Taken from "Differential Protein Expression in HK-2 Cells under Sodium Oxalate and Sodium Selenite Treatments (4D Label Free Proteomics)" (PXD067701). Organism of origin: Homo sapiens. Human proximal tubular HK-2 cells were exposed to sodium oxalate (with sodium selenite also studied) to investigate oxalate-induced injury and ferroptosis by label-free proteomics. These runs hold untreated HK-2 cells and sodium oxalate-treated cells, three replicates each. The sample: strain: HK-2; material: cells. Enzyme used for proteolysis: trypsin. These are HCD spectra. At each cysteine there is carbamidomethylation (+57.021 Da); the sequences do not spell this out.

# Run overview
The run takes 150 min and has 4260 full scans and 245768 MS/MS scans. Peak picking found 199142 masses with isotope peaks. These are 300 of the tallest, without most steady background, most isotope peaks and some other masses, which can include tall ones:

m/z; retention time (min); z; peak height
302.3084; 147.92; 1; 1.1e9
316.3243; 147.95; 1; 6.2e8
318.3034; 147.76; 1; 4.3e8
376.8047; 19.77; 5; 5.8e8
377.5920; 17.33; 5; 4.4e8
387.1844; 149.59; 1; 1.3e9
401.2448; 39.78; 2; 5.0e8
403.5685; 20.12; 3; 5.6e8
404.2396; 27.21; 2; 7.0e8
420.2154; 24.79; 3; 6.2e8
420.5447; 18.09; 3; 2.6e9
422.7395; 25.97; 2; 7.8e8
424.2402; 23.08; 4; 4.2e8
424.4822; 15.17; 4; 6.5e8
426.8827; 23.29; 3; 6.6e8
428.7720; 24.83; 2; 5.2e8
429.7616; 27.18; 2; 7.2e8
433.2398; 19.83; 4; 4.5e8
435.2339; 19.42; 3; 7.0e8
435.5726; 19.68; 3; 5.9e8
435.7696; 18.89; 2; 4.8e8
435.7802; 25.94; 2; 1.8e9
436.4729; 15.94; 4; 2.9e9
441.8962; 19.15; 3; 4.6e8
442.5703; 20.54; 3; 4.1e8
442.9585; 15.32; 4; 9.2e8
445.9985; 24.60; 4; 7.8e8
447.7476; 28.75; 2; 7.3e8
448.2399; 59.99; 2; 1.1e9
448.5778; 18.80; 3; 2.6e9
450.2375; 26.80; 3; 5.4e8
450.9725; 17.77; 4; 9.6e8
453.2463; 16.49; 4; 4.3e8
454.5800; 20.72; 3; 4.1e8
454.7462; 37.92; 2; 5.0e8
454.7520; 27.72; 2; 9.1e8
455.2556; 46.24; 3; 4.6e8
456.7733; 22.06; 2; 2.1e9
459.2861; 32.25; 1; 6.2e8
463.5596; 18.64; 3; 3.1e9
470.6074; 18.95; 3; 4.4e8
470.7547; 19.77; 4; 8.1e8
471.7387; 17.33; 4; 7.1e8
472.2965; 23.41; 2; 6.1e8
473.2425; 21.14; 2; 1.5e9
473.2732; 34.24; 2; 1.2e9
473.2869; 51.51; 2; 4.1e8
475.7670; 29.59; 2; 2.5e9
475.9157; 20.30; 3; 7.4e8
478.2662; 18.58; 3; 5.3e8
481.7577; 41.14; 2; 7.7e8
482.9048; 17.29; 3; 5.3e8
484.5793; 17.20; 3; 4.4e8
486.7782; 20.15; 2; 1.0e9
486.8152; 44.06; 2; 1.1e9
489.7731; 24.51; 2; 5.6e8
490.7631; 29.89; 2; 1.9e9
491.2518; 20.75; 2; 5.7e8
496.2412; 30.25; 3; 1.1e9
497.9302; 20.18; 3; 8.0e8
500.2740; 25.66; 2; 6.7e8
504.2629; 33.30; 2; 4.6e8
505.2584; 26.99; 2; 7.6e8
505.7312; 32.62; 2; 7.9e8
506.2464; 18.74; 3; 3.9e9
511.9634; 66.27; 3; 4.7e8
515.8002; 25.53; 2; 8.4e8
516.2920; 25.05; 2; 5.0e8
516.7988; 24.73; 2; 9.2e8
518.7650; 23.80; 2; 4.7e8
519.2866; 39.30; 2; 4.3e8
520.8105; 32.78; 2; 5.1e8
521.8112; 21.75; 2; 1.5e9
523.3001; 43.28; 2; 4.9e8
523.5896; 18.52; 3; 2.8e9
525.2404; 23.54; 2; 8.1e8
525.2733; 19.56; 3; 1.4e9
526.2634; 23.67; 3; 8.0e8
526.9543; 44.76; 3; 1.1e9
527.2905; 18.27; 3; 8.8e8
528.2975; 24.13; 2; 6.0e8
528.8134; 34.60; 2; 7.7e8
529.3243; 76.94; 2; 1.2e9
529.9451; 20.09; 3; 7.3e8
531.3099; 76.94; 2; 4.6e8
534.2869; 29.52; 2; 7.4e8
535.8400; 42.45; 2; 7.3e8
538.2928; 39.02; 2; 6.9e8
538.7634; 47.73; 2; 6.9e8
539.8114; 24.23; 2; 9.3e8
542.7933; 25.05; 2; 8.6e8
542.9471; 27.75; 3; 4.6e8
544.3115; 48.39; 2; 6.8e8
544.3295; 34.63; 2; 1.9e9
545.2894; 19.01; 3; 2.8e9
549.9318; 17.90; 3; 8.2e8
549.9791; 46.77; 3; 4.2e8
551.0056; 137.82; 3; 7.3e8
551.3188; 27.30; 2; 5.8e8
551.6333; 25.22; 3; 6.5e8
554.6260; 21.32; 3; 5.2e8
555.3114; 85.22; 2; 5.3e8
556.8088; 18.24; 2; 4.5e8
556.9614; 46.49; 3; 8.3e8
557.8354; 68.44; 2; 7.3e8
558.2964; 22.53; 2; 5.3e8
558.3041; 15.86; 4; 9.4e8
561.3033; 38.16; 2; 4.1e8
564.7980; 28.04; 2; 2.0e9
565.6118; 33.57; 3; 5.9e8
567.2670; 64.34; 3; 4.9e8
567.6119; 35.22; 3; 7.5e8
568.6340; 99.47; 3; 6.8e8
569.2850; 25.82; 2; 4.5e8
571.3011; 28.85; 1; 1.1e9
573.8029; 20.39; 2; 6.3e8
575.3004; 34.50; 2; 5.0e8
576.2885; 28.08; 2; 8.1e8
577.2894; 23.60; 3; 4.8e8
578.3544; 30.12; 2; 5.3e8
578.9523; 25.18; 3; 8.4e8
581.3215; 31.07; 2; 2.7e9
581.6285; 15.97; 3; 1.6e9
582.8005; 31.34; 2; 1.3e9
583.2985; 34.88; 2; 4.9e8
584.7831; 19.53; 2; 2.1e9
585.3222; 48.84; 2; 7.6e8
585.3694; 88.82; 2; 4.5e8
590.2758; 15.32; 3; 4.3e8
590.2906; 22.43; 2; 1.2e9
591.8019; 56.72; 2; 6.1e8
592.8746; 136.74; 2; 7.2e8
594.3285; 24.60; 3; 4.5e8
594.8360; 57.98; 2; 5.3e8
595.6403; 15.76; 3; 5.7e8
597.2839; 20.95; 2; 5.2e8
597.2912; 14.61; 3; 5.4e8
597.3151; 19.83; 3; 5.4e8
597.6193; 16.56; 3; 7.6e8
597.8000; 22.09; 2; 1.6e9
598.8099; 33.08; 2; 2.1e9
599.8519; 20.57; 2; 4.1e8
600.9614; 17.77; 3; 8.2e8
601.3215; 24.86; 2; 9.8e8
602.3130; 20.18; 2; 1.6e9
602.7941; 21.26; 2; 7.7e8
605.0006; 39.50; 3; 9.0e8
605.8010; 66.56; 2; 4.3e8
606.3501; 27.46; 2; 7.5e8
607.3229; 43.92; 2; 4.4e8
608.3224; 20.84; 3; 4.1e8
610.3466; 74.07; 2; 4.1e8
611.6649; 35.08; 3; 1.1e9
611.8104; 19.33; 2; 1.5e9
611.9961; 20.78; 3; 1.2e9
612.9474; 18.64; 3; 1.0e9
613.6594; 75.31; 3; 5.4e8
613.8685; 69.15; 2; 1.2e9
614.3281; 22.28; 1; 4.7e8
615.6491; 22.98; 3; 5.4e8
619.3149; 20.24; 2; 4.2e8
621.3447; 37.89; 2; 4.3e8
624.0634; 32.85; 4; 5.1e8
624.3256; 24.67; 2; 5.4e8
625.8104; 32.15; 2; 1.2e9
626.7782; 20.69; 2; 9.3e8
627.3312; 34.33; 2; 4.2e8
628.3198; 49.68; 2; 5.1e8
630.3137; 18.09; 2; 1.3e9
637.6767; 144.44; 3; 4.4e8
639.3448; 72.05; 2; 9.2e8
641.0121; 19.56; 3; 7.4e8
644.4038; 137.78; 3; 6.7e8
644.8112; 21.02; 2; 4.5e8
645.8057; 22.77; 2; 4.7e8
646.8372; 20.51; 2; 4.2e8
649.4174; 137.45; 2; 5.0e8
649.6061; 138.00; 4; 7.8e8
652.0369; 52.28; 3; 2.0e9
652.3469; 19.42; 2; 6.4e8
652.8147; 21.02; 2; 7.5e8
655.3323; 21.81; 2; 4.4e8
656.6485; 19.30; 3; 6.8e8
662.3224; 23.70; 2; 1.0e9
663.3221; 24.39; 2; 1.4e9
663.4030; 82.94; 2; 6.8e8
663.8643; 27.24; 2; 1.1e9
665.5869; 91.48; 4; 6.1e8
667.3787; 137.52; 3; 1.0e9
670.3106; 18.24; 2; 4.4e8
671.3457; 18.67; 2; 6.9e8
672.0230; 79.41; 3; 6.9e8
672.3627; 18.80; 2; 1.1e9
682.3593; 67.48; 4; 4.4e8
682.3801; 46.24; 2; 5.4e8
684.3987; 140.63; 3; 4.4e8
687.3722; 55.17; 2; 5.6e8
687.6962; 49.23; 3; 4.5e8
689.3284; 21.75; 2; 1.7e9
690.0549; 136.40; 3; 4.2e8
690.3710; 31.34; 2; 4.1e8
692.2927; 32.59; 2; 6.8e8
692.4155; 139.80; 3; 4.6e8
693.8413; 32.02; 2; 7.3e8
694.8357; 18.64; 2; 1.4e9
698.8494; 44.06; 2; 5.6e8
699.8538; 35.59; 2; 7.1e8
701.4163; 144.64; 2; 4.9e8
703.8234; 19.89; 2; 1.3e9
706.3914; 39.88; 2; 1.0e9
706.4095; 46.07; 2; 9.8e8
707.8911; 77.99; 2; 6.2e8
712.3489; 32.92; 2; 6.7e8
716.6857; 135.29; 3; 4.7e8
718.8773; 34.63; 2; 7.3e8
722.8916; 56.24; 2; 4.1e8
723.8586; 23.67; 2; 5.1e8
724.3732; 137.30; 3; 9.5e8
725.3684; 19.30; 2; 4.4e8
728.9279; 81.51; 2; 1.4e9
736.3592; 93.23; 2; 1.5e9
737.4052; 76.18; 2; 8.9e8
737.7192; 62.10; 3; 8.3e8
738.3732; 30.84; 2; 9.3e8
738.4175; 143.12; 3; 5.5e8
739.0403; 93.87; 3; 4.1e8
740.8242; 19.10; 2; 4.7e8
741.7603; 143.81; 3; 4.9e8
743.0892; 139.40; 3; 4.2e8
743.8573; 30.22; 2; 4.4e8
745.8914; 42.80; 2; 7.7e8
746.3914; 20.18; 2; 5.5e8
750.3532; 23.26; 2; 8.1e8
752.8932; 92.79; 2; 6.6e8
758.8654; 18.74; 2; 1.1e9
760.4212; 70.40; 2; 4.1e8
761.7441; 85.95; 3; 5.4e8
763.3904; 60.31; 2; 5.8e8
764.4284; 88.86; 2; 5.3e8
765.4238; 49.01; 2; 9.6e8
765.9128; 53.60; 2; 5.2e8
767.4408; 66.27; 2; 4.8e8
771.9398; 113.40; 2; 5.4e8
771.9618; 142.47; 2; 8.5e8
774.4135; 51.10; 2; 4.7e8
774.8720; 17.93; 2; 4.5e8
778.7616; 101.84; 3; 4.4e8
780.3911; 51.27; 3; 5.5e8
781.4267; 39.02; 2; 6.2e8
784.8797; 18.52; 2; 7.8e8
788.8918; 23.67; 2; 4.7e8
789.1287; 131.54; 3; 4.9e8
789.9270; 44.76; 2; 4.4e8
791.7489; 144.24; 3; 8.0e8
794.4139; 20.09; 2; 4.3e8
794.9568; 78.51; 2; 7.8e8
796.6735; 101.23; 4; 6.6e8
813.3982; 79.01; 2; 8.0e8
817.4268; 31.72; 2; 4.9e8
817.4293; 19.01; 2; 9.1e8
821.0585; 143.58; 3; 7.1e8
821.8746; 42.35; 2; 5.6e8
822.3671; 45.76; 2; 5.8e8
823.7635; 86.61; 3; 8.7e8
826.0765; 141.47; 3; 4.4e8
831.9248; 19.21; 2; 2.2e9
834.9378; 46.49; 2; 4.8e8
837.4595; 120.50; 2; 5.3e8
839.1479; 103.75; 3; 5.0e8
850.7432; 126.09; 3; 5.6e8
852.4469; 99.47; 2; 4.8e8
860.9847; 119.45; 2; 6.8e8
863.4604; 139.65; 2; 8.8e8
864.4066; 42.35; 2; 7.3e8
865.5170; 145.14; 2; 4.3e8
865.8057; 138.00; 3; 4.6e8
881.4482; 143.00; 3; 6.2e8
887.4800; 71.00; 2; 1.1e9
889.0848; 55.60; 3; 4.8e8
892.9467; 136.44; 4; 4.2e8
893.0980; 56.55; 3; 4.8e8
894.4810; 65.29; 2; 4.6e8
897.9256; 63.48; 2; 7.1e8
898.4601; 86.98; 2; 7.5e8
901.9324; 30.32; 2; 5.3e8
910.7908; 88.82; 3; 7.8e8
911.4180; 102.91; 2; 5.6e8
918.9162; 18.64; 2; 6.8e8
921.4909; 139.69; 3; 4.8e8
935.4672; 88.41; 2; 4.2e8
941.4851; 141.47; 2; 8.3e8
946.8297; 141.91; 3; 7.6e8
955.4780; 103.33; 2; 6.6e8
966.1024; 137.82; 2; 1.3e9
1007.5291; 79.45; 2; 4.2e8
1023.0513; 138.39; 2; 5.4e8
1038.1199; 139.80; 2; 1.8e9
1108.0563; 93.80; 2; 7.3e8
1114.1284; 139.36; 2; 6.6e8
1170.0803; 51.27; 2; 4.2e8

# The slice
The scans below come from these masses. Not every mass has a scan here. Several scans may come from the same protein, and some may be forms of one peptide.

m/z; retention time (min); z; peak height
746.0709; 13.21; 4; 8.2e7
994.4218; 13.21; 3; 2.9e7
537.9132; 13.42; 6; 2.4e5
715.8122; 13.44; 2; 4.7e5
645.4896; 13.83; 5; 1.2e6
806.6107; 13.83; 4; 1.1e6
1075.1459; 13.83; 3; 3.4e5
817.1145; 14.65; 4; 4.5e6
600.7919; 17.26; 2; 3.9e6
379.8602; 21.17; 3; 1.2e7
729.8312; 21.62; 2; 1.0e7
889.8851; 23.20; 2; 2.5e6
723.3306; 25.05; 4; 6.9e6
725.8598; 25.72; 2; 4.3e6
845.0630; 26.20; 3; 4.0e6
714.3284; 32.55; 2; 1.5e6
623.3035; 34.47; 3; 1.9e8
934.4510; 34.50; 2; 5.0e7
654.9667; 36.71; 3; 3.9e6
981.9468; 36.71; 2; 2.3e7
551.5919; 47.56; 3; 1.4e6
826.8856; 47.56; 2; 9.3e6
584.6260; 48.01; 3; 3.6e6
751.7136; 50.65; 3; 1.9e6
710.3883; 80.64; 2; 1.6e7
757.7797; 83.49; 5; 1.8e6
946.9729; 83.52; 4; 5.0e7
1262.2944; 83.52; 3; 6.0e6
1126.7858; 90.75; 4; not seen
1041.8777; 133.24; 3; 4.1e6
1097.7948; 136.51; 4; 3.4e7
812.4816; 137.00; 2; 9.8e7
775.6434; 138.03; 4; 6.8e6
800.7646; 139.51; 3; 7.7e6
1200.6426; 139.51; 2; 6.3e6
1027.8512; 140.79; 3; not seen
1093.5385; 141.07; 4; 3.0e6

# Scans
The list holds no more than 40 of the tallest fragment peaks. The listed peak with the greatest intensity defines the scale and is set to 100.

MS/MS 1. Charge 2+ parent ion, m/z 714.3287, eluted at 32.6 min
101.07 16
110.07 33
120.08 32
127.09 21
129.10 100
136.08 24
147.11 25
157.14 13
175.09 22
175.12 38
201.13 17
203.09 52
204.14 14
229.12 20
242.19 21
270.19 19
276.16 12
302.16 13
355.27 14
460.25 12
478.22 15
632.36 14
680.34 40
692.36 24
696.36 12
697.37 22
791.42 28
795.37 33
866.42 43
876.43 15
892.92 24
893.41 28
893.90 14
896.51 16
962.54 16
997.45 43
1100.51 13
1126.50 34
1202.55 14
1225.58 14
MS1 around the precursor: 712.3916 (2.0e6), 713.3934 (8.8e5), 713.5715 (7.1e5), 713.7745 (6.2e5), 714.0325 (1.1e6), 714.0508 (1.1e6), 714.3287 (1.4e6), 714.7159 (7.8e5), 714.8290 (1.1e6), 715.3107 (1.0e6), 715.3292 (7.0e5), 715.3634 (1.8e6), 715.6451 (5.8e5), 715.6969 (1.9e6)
Peak identities: 175.12 is y1, 460.25 is y4, 680.34 is y6, 795.37 is y7, 866.42 is y8, 997.45 is y9, 1126.50 is y10, 1225.58 is y11, 203.09 is b2, 302.16 is b3, 175.09 is a2, 136.08 is imm(Y)
Assignment: AMVEMADGYAVDR, confident

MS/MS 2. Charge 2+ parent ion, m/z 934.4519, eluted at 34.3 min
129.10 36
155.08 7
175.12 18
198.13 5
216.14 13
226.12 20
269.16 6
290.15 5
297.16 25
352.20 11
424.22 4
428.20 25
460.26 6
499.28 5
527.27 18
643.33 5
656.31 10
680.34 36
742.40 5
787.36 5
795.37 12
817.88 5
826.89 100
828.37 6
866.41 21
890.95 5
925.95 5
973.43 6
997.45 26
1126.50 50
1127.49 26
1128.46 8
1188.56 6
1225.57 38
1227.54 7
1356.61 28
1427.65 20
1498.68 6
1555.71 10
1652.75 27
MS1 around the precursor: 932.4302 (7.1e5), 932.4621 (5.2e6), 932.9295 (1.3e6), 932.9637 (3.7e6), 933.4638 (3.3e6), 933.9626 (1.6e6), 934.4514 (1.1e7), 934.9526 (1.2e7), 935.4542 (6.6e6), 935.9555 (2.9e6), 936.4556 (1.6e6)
Compared with scan 1, this peptide measures about 440.25 Da heavier. Recurring here: that scan's y1, y4, y6, y7, y8, y9, y10 and y11. Moved by the same mass: scan 1's b2 to 643.33 (b7 here), b3 to 742.40 (b8 here).
Peak identities: 175.12 is y1, 290.15 is y2, 460.26 is y4, 680.34 is y6, 795.37 is y7, 866.41 is y8, 997.45 is y9, 1126.50 is y10, 1225.57 is y11, 1356.61 is y12, 1427.65 is y13, 1498.68 is y14, 1555.71 is y15, 1652.75 is y16, 826.89 is y16++, 216.14 is b2, 643.33 is b7, 742.40 is b8, 1188.56 is b12, 817.88 is y16-H2O++, 198.13 is b2-H2O, 352.20 is b4-H2O, 424.22 is b5-NH3, 155.08 is internal PG, 226.12 is internal PGA, 297.16 is internal PGAA, 428.20 is internal PGAAM, 527.27 is internal PGAAMV
Assignment: SKPGAAMVEMADGYAVDR, confident

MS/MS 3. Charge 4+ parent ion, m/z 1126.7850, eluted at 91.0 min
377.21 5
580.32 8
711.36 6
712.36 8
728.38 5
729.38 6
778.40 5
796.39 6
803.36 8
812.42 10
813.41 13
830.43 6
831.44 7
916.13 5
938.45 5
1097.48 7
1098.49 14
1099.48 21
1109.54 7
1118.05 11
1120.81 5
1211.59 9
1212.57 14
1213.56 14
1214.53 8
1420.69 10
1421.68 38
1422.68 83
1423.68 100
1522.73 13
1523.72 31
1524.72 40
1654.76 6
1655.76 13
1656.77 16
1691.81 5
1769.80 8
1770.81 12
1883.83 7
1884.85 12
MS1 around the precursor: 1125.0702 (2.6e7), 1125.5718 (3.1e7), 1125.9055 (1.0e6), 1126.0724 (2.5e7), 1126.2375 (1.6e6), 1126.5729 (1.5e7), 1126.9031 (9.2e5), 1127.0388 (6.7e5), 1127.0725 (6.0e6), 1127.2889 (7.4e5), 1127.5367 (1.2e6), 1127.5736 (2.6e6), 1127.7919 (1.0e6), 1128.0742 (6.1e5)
Peak identities: no assignments
Assignment: no confident match

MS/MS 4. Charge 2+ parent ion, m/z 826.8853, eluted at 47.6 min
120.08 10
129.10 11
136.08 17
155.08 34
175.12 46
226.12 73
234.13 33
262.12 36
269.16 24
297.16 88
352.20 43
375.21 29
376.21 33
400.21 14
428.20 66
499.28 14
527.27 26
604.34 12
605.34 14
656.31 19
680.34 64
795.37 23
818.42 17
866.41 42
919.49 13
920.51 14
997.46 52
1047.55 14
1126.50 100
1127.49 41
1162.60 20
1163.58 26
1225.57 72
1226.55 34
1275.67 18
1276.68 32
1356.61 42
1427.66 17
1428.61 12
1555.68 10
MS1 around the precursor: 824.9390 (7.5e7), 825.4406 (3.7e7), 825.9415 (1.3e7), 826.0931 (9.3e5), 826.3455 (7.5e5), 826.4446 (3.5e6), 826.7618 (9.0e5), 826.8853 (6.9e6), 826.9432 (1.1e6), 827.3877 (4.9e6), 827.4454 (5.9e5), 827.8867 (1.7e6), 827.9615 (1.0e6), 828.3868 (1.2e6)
Compared with scan 2, the neutral mass is about 215.13 Da lighter. The peaks in common include that scan's y1, y6, y7, y8, y9, y10, y11 and y12. Moved by the same mass: that scan's b7 to 428.20 (b5 here), b8 to 527.27 (b6 here).
Peak identities: 175.12 is y1, 680.34 is y6, 795.37 is y7, 866.41 is y8, 997.46 is y9, 1126.50 is y10, 1225.57 is y11, 1356.61 is y12, 155.08 is b2, 226.12 is b3, 297.16 is b4, 428.20 is b5, 527.27 is b6, 656.31 is b7, 269.16 is a4, 400.21 is a5, 136.08 is imm(Y)
Assignment: PGAAMVEMADGYAVDR, confident

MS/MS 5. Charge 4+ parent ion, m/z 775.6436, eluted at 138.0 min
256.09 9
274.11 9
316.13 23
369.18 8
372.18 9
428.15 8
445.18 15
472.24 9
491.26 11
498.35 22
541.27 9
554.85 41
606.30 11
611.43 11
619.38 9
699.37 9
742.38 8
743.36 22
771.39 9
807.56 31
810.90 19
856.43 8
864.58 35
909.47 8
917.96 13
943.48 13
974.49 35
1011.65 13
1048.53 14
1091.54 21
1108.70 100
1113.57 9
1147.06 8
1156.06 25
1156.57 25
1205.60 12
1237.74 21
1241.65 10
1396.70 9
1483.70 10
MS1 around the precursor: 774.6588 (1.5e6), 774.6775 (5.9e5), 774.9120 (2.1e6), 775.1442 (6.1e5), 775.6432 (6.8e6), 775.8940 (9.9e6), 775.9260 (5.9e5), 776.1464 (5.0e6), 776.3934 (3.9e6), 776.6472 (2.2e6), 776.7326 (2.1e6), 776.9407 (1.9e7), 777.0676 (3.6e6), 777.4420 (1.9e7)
Peak identities: 491.26 is y4, 606.30 is y5, 743.36 is y6, 372.18 is y6++, 856.43 is y7, 472.24 is y8++, 1113.57 is y10, 1396.70 is y13, 1483.70 is y14, 810.90 is y15++, 917.96 is y17++, 974.49 is y18++, 1091.54 is y20++, 1156.06 is y21++, 1205.60 is y22++, 1147.06 is y21-H2O++, 771.39 is precursor-NH3++++
Assignment: MN(deam)GTLTAVESFLTIHSGPEGLSIHDGTWK, fairly confident

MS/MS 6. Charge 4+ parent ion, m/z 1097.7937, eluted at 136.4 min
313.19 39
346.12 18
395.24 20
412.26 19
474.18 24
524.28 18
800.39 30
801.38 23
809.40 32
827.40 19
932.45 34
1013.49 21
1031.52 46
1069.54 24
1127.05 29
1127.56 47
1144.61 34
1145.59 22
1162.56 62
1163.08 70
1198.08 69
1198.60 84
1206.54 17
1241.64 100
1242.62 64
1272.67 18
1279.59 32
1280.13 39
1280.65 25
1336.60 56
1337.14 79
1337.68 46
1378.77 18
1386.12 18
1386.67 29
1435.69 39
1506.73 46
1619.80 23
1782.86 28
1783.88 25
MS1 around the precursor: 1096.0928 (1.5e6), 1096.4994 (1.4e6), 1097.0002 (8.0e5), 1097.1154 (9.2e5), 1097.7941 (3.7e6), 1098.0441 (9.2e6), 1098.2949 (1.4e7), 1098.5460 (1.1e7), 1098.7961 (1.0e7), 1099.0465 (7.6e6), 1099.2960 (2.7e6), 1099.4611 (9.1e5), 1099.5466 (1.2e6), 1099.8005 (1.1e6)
Peak identities: 827.40 is y7, 1241.64 is y11, 1435.69 is y13, 1506.73 is y14, 1619.80 is y15, 1782.86 is y16, 1069.54 is y19++, 1127.05 is y20++, 1162.56 is y21++, 1198.08 is y22++, 313.19 is b3, 412.26 is b4, 932.45 is b8, 1031.52 is b9, 1144.61 is b10, 1272.67 is b12, 809.40 is y7-H2O, 395.24 is b4-NH3, 524.28 is b5-NH3, 800.39 is b7-NH3, 1013.49 is b9-H2O, 1127.56 is b10-NH3, 346.12 is internal ACN
Assignment: QALVEFEDVLGACNAVNYAADNQIYIAGHPAFVNYSTSQK, fairly confident

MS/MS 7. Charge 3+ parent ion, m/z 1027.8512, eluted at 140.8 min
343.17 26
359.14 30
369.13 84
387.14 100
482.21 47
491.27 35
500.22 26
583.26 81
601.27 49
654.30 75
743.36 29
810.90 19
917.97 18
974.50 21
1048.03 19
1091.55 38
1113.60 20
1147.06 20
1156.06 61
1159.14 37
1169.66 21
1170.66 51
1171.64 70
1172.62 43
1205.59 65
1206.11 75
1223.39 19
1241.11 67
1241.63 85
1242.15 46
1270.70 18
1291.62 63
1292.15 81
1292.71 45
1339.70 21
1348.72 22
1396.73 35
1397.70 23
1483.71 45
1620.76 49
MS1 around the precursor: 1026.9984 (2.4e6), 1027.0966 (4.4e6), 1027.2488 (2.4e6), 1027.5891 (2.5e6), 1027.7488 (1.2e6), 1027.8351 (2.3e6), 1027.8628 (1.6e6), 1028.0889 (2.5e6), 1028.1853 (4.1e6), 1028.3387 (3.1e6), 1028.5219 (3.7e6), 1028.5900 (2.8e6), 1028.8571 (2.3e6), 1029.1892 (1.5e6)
Peak identities: 491.27 is y4, 743.36 is y6, 1483.71 is y14, 1620.76 is y15, 810.90 is y15++, 917.97 is y17++, 974.50 is y18++, 1048.03 is y19++, 1091.55 is y20++, 1156.06 is y21++, 1205.59 is y22++, 1241.11 is y23++, 387.14 is b4, 500.22 is b5, 601.27 is b6, 1147.06 is y21-H2O++, 369.13 is b4-H2O, 482.21 is b5-H2O, 583.26 is b6-H2O, 654.30 is b7-H2O, 359.14 is a4
Assignment: MN(-nh3)GTLTAVESFLTIHSGPEGLSIHDGTWK, tentative

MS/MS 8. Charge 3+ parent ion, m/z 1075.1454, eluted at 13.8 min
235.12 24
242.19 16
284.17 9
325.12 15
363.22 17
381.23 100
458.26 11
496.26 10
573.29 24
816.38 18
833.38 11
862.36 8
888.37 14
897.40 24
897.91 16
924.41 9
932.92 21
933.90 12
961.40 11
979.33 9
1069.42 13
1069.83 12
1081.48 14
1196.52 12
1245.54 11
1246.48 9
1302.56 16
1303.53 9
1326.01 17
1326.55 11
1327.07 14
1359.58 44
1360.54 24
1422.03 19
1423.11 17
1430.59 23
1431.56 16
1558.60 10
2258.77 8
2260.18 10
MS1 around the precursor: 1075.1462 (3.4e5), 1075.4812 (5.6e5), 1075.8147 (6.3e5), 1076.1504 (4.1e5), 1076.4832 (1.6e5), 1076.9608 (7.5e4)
Peak identities: 284.17 is y2, 381.23 is y3, 496.26 is y4, 888.37 is y7, 1245.54 is y12, 1302.56 is y13, 1359.58 is y14, 1430.59 is y15, 242.19 is b2, 458.26 is b4, 573.29 is b5, 816.38 is b8, 1081.48 is b10, 833.38 is b20++, 897.40 is b22++, 932.92 is b23++, 363.22 is y3-H2O, 924.41 is b23-NH3++, 235.12 is internal PH
Assignment: LKTDN(deam)AGDQHGGGGGGGGGAGAAGGGGGGENYDDPHK, fairly confident

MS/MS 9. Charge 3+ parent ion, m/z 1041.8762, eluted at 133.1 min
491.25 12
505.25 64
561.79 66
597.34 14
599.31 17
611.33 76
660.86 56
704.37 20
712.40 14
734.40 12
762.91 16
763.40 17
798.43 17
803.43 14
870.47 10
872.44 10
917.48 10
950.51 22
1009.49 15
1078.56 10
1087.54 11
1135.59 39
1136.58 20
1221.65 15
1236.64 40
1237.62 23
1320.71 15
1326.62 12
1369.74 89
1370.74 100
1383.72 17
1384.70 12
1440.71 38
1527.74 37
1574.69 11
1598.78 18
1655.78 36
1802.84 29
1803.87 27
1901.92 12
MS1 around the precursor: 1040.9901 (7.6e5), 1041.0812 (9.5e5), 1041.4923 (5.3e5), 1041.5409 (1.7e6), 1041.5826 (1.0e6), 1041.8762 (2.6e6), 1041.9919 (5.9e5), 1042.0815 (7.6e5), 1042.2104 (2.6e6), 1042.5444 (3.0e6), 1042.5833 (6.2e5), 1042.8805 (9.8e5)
Peak identities: no assignments
Assignment: not identified

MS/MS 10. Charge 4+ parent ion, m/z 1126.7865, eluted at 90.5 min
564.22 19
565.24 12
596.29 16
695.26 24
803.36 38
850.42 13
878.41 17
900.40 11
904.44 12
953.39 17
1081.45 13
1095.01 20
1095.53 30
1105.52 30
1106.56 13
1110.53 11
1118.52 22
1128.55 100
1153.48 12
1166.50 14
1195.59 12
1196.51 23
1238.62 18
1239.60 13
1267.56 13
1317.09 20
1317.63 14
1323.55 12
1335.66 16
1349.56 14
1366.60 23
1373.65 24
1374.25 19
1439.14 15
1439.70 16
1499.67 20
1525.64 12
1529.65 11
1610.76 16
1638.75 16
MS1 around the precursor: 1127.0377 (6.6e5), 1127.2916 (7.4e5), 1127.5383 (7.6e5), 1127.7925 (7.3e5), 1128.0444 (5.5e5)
Peak identities: 564.22 is y4, 695.26 is y5, 953.39 is y7, 1081.45 is y8, 1366.60 is y11, 1529.65 is y12, 1317.09 is y23++, 878.41 is y23+++, 803.36 is b7, 900.40 is b8, 596.29 is b11++, 1349.56 is y11-NH3
Assignment: YGPQYGHPPPPPPPPEYGPHADSPVLMVYGLDQSK(carb)MNCDR, tentative

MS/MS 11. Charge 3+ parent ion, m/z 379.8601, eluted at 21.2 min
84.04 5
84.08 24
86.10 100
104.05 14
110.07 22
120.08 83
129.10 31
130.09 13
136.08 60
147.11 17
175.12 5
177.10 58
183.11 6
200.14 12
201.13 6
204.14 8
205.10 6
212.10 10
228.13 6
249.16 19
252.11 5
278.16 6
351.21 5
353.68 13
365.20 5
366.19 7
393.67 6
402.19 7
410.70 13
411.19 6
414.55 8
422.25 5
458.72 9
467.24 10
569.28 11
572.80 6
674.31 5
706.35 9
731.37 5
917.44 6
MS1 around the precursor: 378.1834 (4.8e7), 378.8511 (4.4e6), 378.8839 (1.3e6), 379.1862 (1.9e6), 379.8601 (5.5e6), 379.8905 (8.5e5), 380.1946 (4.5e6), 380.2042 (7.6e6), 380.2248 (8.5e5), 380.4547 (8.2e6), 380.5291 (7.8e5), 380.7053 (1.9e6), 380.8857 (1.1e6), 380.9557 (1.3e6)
Peak identities: 147.11 is y1, 278.16 is y2, 569.28 is y4, 706.35 is y5, 353.68 is y5++, 410.70 is y6++, 467.24 is y7++, 205.10 is b2, 129.10 is y1-H2O, 130.09 is y1-NH3, 458.72 is y7-NH3++, 177.10 is a2, 200.14 is internal LN-CO, 228.13 is internal LN, 252.11 is internal NH, 365.20 is internal LNH, 84.04 is imm(Q-NH3), 84.08 is imm(K-NH3), 86.10 is imm(L/I), 104.05 is imm(M), 110.07 is imm(H), 120.08 is imm(F), 136.08 is imm(Y)
Assignment: GFLNHYQMK, confident

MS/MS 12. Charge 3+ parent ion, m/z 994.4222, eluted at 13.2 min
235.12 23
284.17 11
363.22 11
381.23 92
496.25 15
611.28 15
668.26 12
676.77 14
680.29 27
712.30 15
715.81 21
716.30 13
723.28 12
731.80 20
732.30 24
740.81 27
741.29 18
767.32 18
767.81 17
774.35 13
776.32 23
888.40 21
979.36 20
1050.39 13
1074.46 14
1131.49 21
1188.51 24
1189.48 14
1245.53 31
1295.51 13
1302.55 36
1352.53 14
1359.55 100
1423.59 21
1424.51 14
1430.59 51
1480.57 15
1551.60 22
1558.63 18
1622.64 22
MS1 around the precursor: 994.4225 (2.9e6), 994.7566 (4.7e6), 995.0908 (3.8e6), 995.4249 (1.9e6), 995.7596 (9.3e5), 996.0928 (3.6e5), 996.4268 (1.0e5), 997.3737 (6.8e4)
Against scan 8, the neutral mass is about 242.17 Da lighter. The peaks in common include that scan's y2, y3, y4, y12, y13, y14 and y15. Shifted by that mass, divided by the ion's charge: scan 8's b20++ to 712.30 (b18++ here), b22++ to 776.32 (b20++ here).
Peak identities: 284.17 is y2, 381.23 is y3, 496.25 is y4, 611.28 is y5, 774.35 is y6, 888.40 is y7, 1074.46 is y9, 1131.49 is y10, 1188.51 is y11, 1245.53 is y12, 1302.55 is y13, 1359.55 is y14, 680.29 is y14++, 1430.59 is y15, 715.81 is y15++, 1558.63 is y17, 1295.51 is b16, 1352.53 is b17, 676.77 is b17++, 1423.59 is b18, 712.30 is b18++, 1480.57 is b19, 740.81 is b19++, 1551.60 is b20, 776.32 is b20++, 1622.64 is b21, 363.22 is y3-H2O, 1050.39 is b12-NH3, 668.26 is b17-NH3++, 731.80 is b19-H2O++, 732.30 is b19-NH3++, 767.32 is b20-H2O++, 767.81 is b20-NH3++, 235.12 is internal PH
Assignment: TDNAGDQHGGGGGGGGGAGAAGGGGGGENYDDPHK, confident

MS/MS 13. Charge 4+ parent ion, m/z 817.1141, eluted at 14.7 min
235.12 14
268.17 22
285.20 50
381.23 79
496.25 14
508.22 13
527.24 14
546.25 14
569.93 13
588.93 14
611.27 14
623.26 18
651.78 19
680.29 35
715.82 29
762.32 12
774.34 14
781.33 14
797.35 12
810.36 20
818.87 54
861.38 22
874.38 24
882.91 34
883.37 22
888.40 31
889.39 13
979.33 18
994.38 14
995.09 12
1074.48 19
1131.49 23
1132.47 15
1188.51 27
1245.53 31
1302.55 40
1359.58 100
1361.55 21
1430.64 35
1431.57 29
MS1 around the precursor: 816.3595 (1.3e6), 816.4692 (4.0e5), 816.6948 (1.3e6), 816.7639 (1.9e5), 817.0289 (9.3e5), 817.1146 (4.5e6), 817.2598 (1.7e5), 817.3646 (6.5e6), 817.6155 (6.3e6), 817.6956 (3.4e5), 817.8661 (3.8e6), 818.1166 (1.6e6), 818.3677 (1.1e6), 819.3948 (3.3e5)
Peak identities: 381.23 is y3, 496.25 is y4, 611.27 is y5, 774.34 is y6, 888.40 is y7, 1074.48 is y9, 1131.49 is y10, 1188.51 is y11, 1245.53 is y12, 623.26 is y12++, 1302.55 is y13, 651.78 is y13++, 1359.58 is y14, 680.29 is y14++, 715.82 is y15++, 285.20 is b2, 508.22 is b17+++, 527.24 is b18+++, 818.87 is b19++, 546.25 is b19+++, 569.93 is b20+++, 882.91 is b21++, 588.93 is b21+++, 1431.57 is y34-H2O++, 268.17 is b2-NH3, 810.36 is b19-NH3++, 874.38 is b21-NH3++, 235.12 is internal PH
Assignment: LK(carb)TDNAGDQHGGGGGGGGGAGAAGGGGGGENYDDPHK, doubtful; (carb)-LKTDNAGDQHGGGGGGGGGAGAAGGGGGGENYDDPHK, doubtful

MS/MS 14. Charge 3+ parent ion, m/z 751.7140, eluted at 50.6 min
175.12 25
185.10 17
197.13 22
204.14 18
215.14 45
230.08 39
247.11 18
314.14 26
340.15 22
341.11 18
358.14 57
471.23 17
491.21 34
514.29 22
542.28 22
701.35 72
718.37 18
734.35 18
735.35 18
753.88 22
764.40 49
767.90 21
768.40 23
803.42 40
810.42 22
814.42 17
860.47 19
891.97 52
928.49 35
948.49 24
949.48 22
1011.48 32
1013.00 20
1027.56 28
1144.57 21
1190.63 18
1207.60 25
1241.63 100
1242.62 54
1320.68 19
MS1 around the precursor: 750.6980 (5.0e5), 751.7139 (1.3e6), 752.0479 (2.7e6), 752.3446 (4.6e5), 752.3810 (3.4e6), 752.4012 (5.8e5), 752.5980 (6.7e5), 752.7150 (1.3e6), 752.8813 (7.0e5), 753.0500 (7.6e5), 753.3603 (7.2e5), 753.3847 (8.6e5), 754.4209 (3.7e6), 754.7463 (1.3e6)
Peak identities: 1144.57 is y10, 1241.63 is y11, 718.37 is y13++, 753.88 is y14++, 810.42 is y15++, 891.97 is y16++, 948.49 is y17++, 230.08 is b2, 358.14 is b3, 471.23 is b4, 341.11 is b3-NH3
Assignment: DNQIYIAGHPAFVNYSTSQK, fairly confident

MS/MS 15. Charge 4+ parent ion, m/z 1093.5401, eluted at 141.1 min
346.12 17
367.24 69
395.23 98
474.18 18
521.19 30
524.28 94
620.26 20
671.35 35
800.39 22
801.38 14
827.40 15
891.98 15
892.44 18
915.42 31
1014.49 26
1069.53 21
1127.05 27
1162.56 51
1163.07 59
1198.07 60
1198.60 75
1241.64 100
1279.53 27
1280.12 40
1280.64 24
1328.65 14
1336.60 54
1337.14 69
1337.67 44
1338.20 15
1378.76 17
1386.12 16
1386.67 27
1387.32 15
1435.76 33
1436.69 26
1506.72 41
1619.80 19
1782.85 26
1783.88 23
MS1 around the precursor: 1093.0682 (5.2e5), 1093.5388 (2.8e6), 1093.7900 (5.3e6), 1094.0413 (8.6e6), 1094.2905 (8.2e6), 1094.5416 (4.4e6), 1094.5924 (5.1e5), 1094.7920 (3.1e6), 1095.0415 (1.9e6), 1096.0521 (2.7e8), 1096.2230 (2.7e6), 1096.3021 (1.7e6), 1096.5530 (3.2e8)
Relative to scan 6, this peptide measures about 17.01 Da lighter. The peaks in common include that scan's y11, y14, y15, y16, y19++, y20++, y21++ and y22++. Moved by the same mass: that scan's b8 to 915.42, b9 to 1014.49.
Peak identities: 827.40 is y7, 1241.64 is y11, 1506.72 is y14, 1619.80 is y15, 1782.85 is y16, 1069.53 is y19++, 1127.05 is y20++, 1162.56 is y21++, 1198.07 is y22++, 395.23 is b4, 524.28 is b5, 671.35 is b6, 800.39 is b7, 915.42 is b8, 1014.49 is b9, 367.24 is a4, 346.12 is internal ACN, 521.19 is internal EFED
Assignment: (pyro)-QALVEFEDVLGACNAVNYAADNQIYIAGHPAFVNYSTSQK, fairly confident

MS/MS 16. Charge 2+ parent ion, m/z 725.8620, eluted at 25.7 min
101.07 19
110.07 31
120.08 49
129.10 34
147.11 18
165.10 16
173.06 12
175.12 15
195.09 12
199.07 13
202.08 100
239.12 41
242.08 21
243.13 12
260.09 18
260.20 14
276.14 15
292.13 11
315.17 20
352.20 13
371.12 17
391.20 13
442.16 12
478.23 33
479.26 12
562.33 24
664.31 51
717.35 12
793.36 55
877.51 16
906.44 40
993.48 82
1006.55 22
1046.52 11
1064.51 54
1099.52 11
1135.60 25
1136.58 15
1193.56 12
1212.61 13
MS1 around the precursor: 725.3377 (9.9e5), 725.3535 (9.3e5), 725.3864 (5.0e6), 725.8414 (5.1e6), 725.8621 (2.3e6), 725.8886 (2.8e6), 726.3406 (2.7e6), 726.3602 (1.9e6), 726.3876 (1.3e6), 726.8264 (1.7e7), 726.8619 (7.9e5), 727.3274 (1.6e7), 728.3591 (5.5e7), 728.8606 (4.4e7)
Peak identities: 147.11 is y1, 479.26 is y4, 1099.52 is y9, 1212.61 is y10, 239.12 is b2, 352.20 is b3, 129.10 is y1-H2O, 315.17 is y3-NH3, 717.35 is precursor-NH3++, 101.07 is imm(Q), 110.07 is imm(H), 120.08 is imm(F)
Assignment: THLNNNFMFGQK, tentative

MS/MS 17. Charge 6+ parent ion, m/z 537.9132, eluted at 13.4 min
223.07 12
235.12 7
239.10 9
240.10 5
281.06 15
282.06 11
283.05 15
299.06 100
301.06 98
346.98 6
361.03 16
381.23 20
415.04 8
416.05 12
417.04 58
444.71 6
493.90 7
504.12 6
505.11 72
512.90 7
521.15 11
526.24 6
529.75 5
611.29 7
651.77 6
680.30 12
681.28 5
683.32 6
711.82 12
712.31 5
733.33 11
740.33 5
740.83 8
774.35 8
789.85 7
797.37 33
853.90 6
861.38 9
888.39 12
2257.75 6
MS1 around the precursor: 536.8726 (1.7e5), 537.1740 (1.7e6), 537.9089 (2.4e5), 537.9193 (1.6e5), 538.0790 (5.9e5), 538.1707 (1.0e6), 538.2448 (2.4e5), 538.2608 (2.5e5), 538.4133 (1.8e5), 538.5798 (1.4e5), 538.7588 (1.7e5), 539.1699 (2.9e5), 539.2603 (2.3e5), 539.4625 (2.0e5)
Compared with scan 12, this peptide measures about 241.19 Da heavier. Recurring here: that scan's y3, y5, y6, y7 and y14++. Moved by the same mass, divided by the ion's charge: that scan's b17++ to 797.37 (b19++ here).
Peak identities: 381.23 is y3, 611.29 is y5, 774.35 is y6, 888.39 is y7, 444.71 is y7++, 651.77 is y13++, 680.30 is y14++, 683.32 is b15++, 711.82 is b16++, 740.33 is b17++, 493.90 is b17+++, 512.90 is b18+++, 797.37 is b19++, 861.38 is b21++, 740.83 is b17++ 13C
Assignment: LKTDNAGDQHGGGGGGGGGAGAAGGGGGGENYDDPHK, fairly confident

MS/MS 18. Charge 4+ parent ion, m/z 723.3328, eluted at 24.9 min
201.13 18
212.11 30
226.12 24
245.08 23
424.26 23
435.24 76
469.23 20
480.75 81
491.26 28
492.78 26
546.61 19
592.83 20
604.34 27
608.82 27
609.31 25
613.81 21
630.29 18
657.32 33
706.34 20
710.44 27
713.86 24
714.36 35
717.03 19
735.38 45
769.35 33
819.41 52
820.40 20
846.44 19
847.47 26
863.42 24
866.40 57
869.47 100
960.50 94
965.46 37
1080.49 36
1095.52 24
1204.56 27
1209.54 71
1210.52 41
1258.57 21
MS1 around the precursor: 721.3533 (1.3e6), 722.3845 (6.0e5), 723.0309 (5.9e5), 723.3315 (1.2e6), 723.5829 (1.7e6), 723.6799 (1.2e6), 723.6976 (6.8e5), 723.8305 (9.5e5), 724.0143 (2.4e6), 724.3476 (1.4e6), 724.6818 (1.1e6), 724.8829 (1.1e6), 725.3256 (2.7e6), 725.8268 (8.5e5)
Peak identities: 869.47 is y8, 435.24 is y8++, 613.81 is y12++, 657.32 is y13++, 713.86 is y14++, 819.41 is y16++, 546.61 is y16+++, 1258.57 is y23-NH3++, 714.36 is y14++ 13C
Assignment: NDQDTWDYTNPNLSGQGDPGSNPNKR, tentative
Likely also present: YGQHPPDAVDEPQMLTNEK (3+), giving 491.26 is y4, 604.34 is y5, 735.38 is y6, 960.50 is y8, 965.46 is b9, 1080.49 is b10, 1204.56 is y10

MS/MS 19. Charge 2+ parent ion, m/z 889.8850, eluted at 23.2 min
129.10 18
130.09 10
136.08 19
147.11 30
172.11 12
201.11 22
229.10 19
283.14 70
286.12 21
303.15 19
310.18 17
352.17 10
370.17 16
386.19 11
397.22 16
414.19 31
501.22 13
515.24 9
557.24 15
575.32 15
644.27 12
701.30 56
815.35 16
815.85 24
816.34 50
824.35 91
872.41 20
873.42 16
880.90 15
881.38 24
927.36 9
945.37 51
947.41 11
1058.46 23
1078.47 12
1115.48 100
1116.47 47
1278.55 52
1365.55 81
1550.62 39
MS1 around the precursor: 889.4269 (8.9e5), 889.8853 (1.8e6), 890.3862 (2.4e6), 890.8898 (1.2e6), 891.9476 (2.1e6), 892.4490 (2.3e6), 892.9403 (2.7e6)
Peak identities: 147.11 is y1, 310.18 is y2, 557.24 is y4, 644.27 is y5, 701.30 is y6, 816.34 is y7, 945.37 is y8, 1058.46 is y9, 1115.48 is y10, 1278.55 is y11, 1365.55 is y12, 824.35 is y15++, 229.10 is b2, 286.12 is b3, 414.19 is b4, 501.22 is b5, 1078.47 is b10, 129.10 is y1-H2O, 130.09 is y1-NH3, 927.36 is y8-H2O, 815.35 is y15-H2O++, 815.85 is y15-NH3++, 201.11 is a2, 386.19 is a4, 881.38 is precursor-NH3++, 283.14 is internal PGQ, 370.17 is internal PGQS, 136.08 is imm(Y)
Assignment: MPGQSYGLEDGSCSYK, confident

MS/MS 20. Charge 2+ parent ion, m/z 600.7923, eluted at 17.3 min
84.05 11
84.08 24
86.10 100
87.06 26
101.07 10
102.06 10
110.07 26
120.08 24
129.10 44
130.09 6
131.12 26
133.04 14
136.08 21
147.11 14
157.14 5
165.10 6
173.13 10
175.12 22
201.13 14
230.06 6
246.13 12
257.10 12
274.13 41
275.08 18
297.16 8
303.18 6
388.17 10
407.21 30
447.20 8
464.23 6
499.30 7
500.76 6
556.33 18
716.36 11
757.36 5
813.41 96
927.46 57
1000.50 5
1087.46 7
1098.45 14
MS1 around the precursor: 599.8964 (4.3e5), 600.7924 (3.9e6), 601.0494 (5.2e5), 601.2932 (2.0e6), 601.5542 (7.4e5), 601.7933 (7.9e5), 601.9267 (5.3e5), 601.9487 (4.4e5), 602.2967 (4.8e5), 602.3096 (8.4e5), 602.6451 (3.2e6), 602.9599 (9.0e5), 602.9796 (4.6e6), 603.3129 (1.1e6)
Peak identities: 175.12 is y1, 303.18 is y2, 499.30 is y4, 556.33 is y5, 716.36 is y6, 813.41 is y7, 407.21 is y7++, 927.46 is y8, 464.23 is y8++, 274.13 is b2, 388.17 is b3, 246.13 is a2, 84.05 is imm(Q-NH3), 86.10 is imm(L/I), 87.06 is imm(N), 101.07 is imm(Q), 133.04 is imm(C(cam))
Assignment: ICNPCGPVQR, confident

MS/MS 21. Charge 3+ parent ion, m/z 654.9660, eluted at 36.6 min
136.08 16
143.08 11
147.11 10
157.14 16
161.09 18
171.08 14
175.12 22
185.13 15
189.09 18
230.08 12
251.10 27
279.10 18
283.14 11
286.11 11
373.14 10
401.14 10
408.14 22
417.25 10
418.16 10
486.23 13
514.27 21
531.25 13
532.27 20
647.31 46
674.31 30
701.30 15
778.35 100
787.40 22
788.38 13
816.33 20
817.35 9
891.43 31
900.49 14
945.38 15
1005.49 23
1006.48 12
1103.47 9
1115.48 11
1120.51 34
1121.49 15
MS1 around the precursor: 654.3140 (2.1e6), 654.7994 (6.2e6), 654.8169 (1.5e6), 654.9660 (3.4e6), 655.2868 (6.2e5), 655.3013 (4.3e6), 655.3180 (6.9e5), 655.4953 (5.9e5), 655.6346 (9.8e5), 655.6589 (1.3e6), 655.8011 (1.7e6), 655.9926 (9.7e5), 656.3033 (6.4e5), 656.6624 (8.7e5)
Against scan 19, this peptide measures about 184.12 Da heavier. The peaks in common include that scan's y1, y6, y7, y8 and y10.
Peak identities: 147.11 is y1, 701.30 is y6, 816.33 is y7, 945.38 is y8, 1115.48 is y10, 185.13 is b2, 157.14 is a2, 136.08 is imm(Y)
Assignment: AIMPGQSYGLEDGSCSYK, fairly confident

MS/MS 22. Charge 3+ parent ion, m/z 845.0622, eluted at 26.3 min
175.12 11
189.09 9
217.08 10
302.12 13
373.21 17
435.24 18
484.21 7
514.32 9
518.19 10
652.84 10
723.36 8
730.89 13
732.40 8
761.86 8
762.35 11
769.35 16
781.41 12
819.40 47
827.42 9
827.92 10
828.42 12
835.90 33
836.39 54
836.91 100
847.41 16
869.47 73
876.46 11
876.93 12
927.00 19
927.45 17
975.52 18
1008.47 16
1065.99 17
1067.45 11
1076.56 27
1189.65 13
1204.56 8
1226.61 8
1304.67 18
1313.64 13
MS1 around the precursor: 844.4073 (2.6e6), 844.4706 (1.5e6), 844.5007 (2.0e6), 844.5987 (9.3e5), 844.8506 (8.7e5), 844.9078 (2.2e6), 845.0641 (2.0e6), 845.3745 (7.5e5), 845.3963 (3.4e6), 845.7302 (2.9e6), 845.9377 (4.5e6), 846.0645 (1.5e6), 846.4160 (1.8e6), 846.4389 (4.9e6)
Peak identities: 175.12 is y1, 514.32 is y4, 869.47 is y8, 435.24 is y8++, 1226.61 is y12, 1313.64 is y13, 819.40 is y16++, 1008.47 is y19++, 1065.99 is y20++, 217.08 is b2, 518.19 is b4, 189.09 is a2
Assignment: DTWDYTNPNLSGQGDPGSNPNKR, fairly confident

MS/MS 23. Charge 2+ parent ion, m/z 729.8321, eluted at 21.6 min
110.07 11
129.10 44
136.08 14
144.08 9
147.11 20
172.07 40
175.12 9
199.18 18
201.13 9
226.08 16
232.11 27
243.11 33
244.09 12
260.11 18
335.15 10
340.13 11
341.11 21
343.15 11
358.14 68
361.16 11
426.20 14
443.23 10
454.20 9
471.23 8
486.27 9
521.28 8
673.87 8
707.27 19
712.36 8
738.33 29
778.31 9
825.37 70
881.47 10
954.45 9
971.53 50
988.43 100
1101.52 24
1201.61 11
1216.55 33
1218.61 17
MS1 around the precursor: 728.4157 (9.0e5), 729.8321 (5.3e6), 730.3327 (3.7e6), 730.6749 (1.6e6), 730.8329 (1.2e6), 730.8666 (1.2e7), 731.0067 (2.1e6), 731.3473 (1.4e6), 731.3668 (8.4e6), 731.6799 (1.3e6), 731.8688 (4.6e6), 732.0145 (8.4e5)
Peak identities: 147.11 is y1, 521.28 is y4, 738.33 is y6, 825.37 is y7, 988.43 is y8, 1101.52 is y9, 1216.55 is y10, 172.07 is b2, 243.11 is b3, 358.14 is b4, 471.23 is b5, 129.10 is y1-H2O, 361.16 is y6-NH3++, 226.08 is b3-NH3, 340.13 is b4-H2O, 341.11 is b4-NH3, 454.20 is b5-NH3, 144.08 is a2, 443.23 is a5, 136.08 is imm(Y)
Assignment: NGADIYSGCCTLK, confident

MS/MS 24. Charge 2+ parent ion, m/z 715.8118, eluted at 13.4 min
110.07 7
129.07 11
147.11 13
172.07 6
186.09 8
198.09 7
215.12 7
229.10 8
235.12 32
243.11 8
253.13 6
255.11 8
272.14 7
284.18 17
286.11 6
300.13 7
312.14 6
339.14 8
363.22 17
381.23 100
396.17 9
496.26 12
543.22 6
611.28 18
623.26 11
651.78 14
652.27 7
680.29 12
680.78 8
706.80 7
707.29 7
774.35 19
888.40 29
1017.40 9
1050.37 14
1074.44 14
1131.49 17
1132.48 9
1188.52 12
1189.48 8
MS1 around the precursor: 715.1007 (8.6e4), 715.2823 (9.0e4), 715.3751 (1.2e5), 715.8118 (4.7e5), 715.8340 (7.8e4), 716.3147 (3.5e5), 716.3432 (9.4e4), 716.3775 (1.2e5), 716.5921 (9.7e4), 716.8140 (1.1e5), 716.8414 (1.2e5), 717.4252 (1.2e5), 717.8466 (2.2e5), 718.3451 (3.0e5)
Relative to scan 12, the neutral mass is about 1550.64 Da lighter. Shared peaks include scan 12's y4, y5, y6, y7, y9, y10, y11 and y14++.
Peak identities: 147.11 is y1, 284.18 is y2, 381.23 is y3, 496.26 is y4, 611.28 is y5, 774.35 is y6, 888.40 is y7, 1074.44 is y9, 1131.49 is y10, 1188.52 is y11, 623.26 is y12++, 651.78 is y13++, 680.29 is y14++, 129.07 is b2, 186.09 is b3, 243.11 is b4, 300.13 is b5, 543.22 is b8, 1050.37 is b12, 363.22 is y3-H2O, 339.14 is b6-H2O, 396.17 is b7-H2O, 215.12 is a4, 272.14 is a5, 706.80 is precursor-H2O++, 707.29 is precursor-NH3++, 172.07 is internal GGG, 229.10 is internal GGGG, 235.12 is internal PH, 110.07 is imm(H)
Assignment: AGGGGGGENYDDPHK, confident

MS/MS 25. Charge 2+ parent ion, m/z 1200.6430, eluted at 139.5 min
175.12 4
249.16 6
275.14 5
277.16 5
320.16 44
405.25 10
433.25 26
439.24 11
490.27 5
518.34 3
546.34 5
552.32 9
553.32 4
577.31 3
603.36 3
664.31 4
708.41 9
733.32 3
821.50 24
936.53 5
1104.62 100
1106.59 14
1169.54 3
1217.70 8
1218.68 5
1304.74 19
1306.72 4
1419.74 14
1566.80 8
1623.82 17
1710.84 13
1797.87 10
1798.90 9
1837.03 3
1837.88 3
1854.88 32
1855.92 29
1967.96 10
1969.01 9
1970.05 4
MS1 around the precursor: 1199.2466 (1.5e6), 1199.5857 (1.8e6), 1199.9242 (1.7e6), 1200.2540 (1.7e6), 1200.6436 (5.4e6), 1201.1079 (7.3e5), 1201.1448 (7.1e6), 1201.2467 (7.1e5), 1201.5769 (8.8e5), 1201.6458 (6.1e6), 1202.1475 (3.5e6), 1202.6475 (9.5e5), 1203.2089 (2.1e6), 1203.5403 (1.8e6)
Peak identities: 175.12 is y1, 439.24 is y3, 552.32 is y4, 708.41 is y6, 821.50 is y7, 936.53 is y8, 1104.62 is y10, 1217.70 is y11, 1304.74 is y12, 1419.74 is y13, 320.16 is b3, 433.25 is b4, 546.34 is b5, 603.36 is b6, 405.25 is a4, 518.34 is a5, 249.16 is internal YI-CO, 277.16 is internal YI
Assignment: GVYIIGSSGFDSIPADLGVIYTR, confident

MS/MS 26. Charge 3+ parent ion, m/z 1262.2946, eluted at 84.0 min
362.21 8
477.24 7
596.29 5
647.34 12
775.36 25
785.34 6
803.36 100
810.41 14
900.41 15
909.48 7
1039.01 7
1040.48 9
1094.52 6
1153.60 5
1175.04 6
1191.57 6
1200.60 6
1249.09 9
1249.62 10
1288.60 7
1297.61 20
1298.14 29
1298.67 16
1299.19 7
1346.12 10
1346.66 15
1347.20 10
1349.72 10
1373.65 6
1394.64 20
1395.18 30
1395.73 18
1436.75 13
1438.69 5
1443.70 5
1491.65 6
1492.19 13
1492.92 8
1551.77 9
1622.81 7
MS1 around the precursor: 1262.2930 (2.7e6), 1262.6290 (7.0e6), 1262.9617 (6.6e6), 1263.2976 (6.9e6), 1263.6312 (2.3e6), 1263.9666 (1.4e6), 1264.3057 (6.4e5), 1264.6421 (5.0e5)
Peak identities: 362.21 is y3, 477.24 is y4, 647.34 is y6, 810.41 is y7, 909.48 is y8, 1153.60 is y10, 1349.72 is y12, 1436.75 is y13, 1551.77 is y14, 1622.81 is y15, 1039.01 is y19++, 1200.60 is y22++, 1249.09 is y23++, 803.36 is b7, 900.41 is b8, 1094.52 is b10, 1191.57 is b11, 596.29 is b11++, 1288.60 is b12, 1175.04 is b22++, 1438.69 is b27++, 785.34 is b7-H2O, 775.36 is a7
Assignment: YGPQYGHPPPPPPPPEYGPHADSPVLMVYGLDQSK, confident

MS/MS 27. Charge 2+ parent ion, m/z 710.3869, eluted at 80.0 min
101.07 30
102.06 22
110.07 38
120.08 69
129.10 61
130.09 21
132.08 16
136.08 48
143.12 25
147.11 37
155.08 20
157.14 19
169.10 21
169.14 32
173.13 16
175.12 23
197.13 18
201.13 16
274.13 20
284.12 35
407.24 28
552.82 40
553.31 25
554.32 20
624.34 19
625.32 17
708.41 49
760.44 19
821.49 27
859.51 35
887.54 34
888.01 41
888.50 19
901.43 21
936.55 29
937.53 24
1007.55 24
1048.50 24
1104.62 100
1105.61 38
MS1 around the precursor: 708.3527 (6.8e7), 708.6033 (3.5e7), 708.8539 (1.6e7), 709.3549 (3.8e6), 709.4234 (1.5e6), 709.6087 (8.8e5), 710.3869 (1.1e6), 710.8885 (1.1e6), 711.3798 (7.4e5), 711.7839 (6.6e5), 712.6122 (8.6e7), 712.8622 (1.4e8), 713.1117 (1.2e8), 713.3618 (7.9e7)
Relative to scan 25, the neutral mass is about 980.51 Da lighter. Recurring here: that scan's y1, y6, y7 and y10.
Peak identities: 175.12 is y1, 708.41 is y6, 821.49 is y7, 1007.55 is y9, 1104.62 is y10, 552.82 is y10++, 136.08 is imm(Y)
Assignment: DSIPADLGVIYTR, leaning

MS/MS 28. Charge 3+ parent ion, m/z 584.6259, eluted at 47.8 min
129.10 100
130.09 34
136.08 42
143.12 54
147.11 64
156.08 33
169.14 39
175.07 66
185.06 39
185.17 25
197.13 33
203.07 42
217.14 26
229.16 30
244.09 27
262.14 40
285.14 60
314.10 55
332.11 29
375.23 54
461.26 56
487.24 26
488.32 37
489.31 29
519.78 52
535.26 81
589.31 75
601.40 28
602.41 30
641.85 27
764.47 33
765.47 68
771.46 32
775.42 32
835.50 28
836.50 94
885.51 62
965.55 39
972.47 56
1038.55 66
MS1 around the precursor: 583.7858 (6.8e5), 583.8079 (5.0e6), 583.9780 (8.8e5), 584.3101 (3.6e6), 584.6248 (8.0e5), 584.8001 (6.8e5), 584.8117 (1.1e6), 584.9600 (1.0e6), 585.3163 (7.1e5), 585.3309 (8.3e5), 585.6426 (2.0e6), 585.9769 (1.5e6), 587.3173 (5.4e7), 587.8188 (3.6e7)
Peak identities: 589.31 is y5, 775.42 is y7, 129.10 is a2
Assignment: GVQAMVEFDSVQSAQR, tentative

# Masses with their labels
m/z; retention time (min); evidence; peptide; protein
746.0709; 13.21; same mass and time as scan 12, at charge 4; TDNAGDQHGGGGGGGGGAGAAGGGGGGENYDDPHK; HNRNPL
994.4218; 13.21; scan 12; TDNAGDQHGGGGGGGGGAGAAGGGGGGENYDDPHK; HNRNPL
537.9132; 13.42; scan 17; LKTDNAGDQHGGGGGGGGGAGAAGGGGGGENYDDPHK; HNRNPL
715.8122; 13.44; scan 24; AGGGGGGENYDDPHK; HNRNPL
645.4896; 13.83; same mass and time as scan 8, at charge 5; LKTDN(deam)AGDQHGGGGGGGGGAGAAGGGGGGENYDDPHK; HNRNPL
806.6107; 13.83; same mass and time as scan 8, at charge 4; LKTDN(deam)AGDQHGGGGGGGGGAGAAGGGGGGENYDDPHK; HNRNPL
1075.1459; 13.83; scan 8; LKTDN(deam)AGDQHGGGGGGGGGAGAAGGGGGGENYDDPHK; HNRNPL
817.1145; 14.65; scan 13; LK(carb)TDNAGDQHGGGGGGGGGAGAAGGGGGGENYDDPHK (only a guess); HNRNPL, if the peptide is right
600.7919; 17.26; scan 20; ICNPCGPVQR; HNRNPL
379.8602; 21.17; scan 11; GFLNHYQMK; HNRNPL
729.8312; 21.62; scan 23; NGADIYSGCCTLK; HNRNPL
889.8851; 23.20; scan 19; MPGQSYGLEDGSCSYK; HNRNPL
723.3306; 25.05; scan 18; NDQDTWDYTNPNLSGQGDPGSNPNKR (uncertain); HNRNPL, if the peptide is right
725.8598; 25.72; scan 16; THLNNNFMFGQK (uncertain); HNRNPL, if the peptide is right
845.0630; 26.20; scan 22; DTWDYTNPNLSGQGDPGSNPNKR; HNRNPL
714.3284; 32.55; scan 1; AMVEMADGYAVDR; HNRNPL
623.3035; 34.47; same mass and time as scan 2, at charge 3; SKPGAAMVEMADGYAVDR; HNRNPL
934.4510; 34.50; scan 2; SKPGAAMVEMADGYAVDR; HNRNPL
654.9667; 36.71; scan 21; AIMPGQSYGLEDGSCSYK; HNRNPL
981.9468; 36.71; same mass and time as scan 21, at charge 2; AIMPGQSYGLEDGSCSYK; HNRNPL
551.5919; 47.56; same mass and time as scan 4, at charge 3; PGAAMVEMADGYAVDR; HNRNPL
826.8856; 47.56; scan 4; PGAAMVEMADGYAVDR; HNRNPL
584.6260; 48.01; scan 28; GVQAMVEFDSVQSAQR (uncertain); HNRNPL, if the peptide is right
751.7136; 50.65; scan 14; DNQIYIAGHPAFVNYSTSQK; HNRNPL
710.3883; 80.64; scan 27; DSIPADLGVIYTR (uncertain); SCCPDH, if the peptide is right
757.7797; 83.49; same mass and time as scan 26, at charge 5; YGPQYGHPPPPPPPPEYGPHADSPVLMVYGLDQSK; HNRNPL
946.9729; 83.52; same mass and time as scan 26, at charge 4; YGPQYGHPPPPPPPPEYGPHADSPVLMVYGLDQSK; HNRNPL
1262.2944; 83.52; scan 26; YGPQYGHPPPPPPPPEYGPHADSPVLMVYGLDQSK; HNRNPL
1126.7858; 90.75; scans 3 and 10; YGPQYGHPPPPPPPPEYGPHADSPVLMVYGLDQSK(carb)MNCDR (only a guess); HNRNPL, if the peptide is right
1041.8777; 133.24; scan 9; not assigned; -
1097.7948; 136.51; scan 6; QALVEFEDVLGACNAVNYAADNQIYIAGHPAFVNYSTSQK; HNRNPL
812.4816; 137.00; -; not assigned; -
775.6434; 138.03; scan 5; MN(deam)GTLTAVESFLTIHSGPEGLSIHDGTWK; SCCPDH
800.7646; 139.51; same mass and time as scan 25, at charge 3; GVYIIGSSGFDSIPADLGVIYTR; SCCPDH
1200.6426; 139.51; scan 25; GVYIIGSSGFDSIPADLGVIYTR; SCCPDH
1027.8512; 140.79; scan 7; MN(-nh3)GTLTAVESFLTIHSGPEGLSIHDGTWK (only a guess); SCCPDH, if the peptide is right
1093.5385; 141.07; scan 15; (pyro)-QALVEFEDVLGACNAVNYAADNQIYIAGHPAFVNYSTSQK; HNRNPL

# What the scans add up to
- Scans 1, 2, 4, 6, 8, 11, 12, 14, 15, 17, 19, 20, 21, 22, 23, 24 and 26: 15 peptides of Heterogeneous nuclear ribonucleoprotein L (HNRNPL, P14866). These scans cover residues 61-97, 139-178, 214-223, 252-264, 281-303, 359-393, 417-434, 458-475 and 560-568 of its 589 residues. Scans 10, 13, 16, 18 and 28 may belong here too.
- Scans 5 and 25: 2 peptides of Saccharopine dehydrogenase-like oxidoreductase (SCCPDH, Q8NBX0). These scans cover residues 145-167 and 170-198 of its 429 residues. Scans 7 and 27 may belong here too.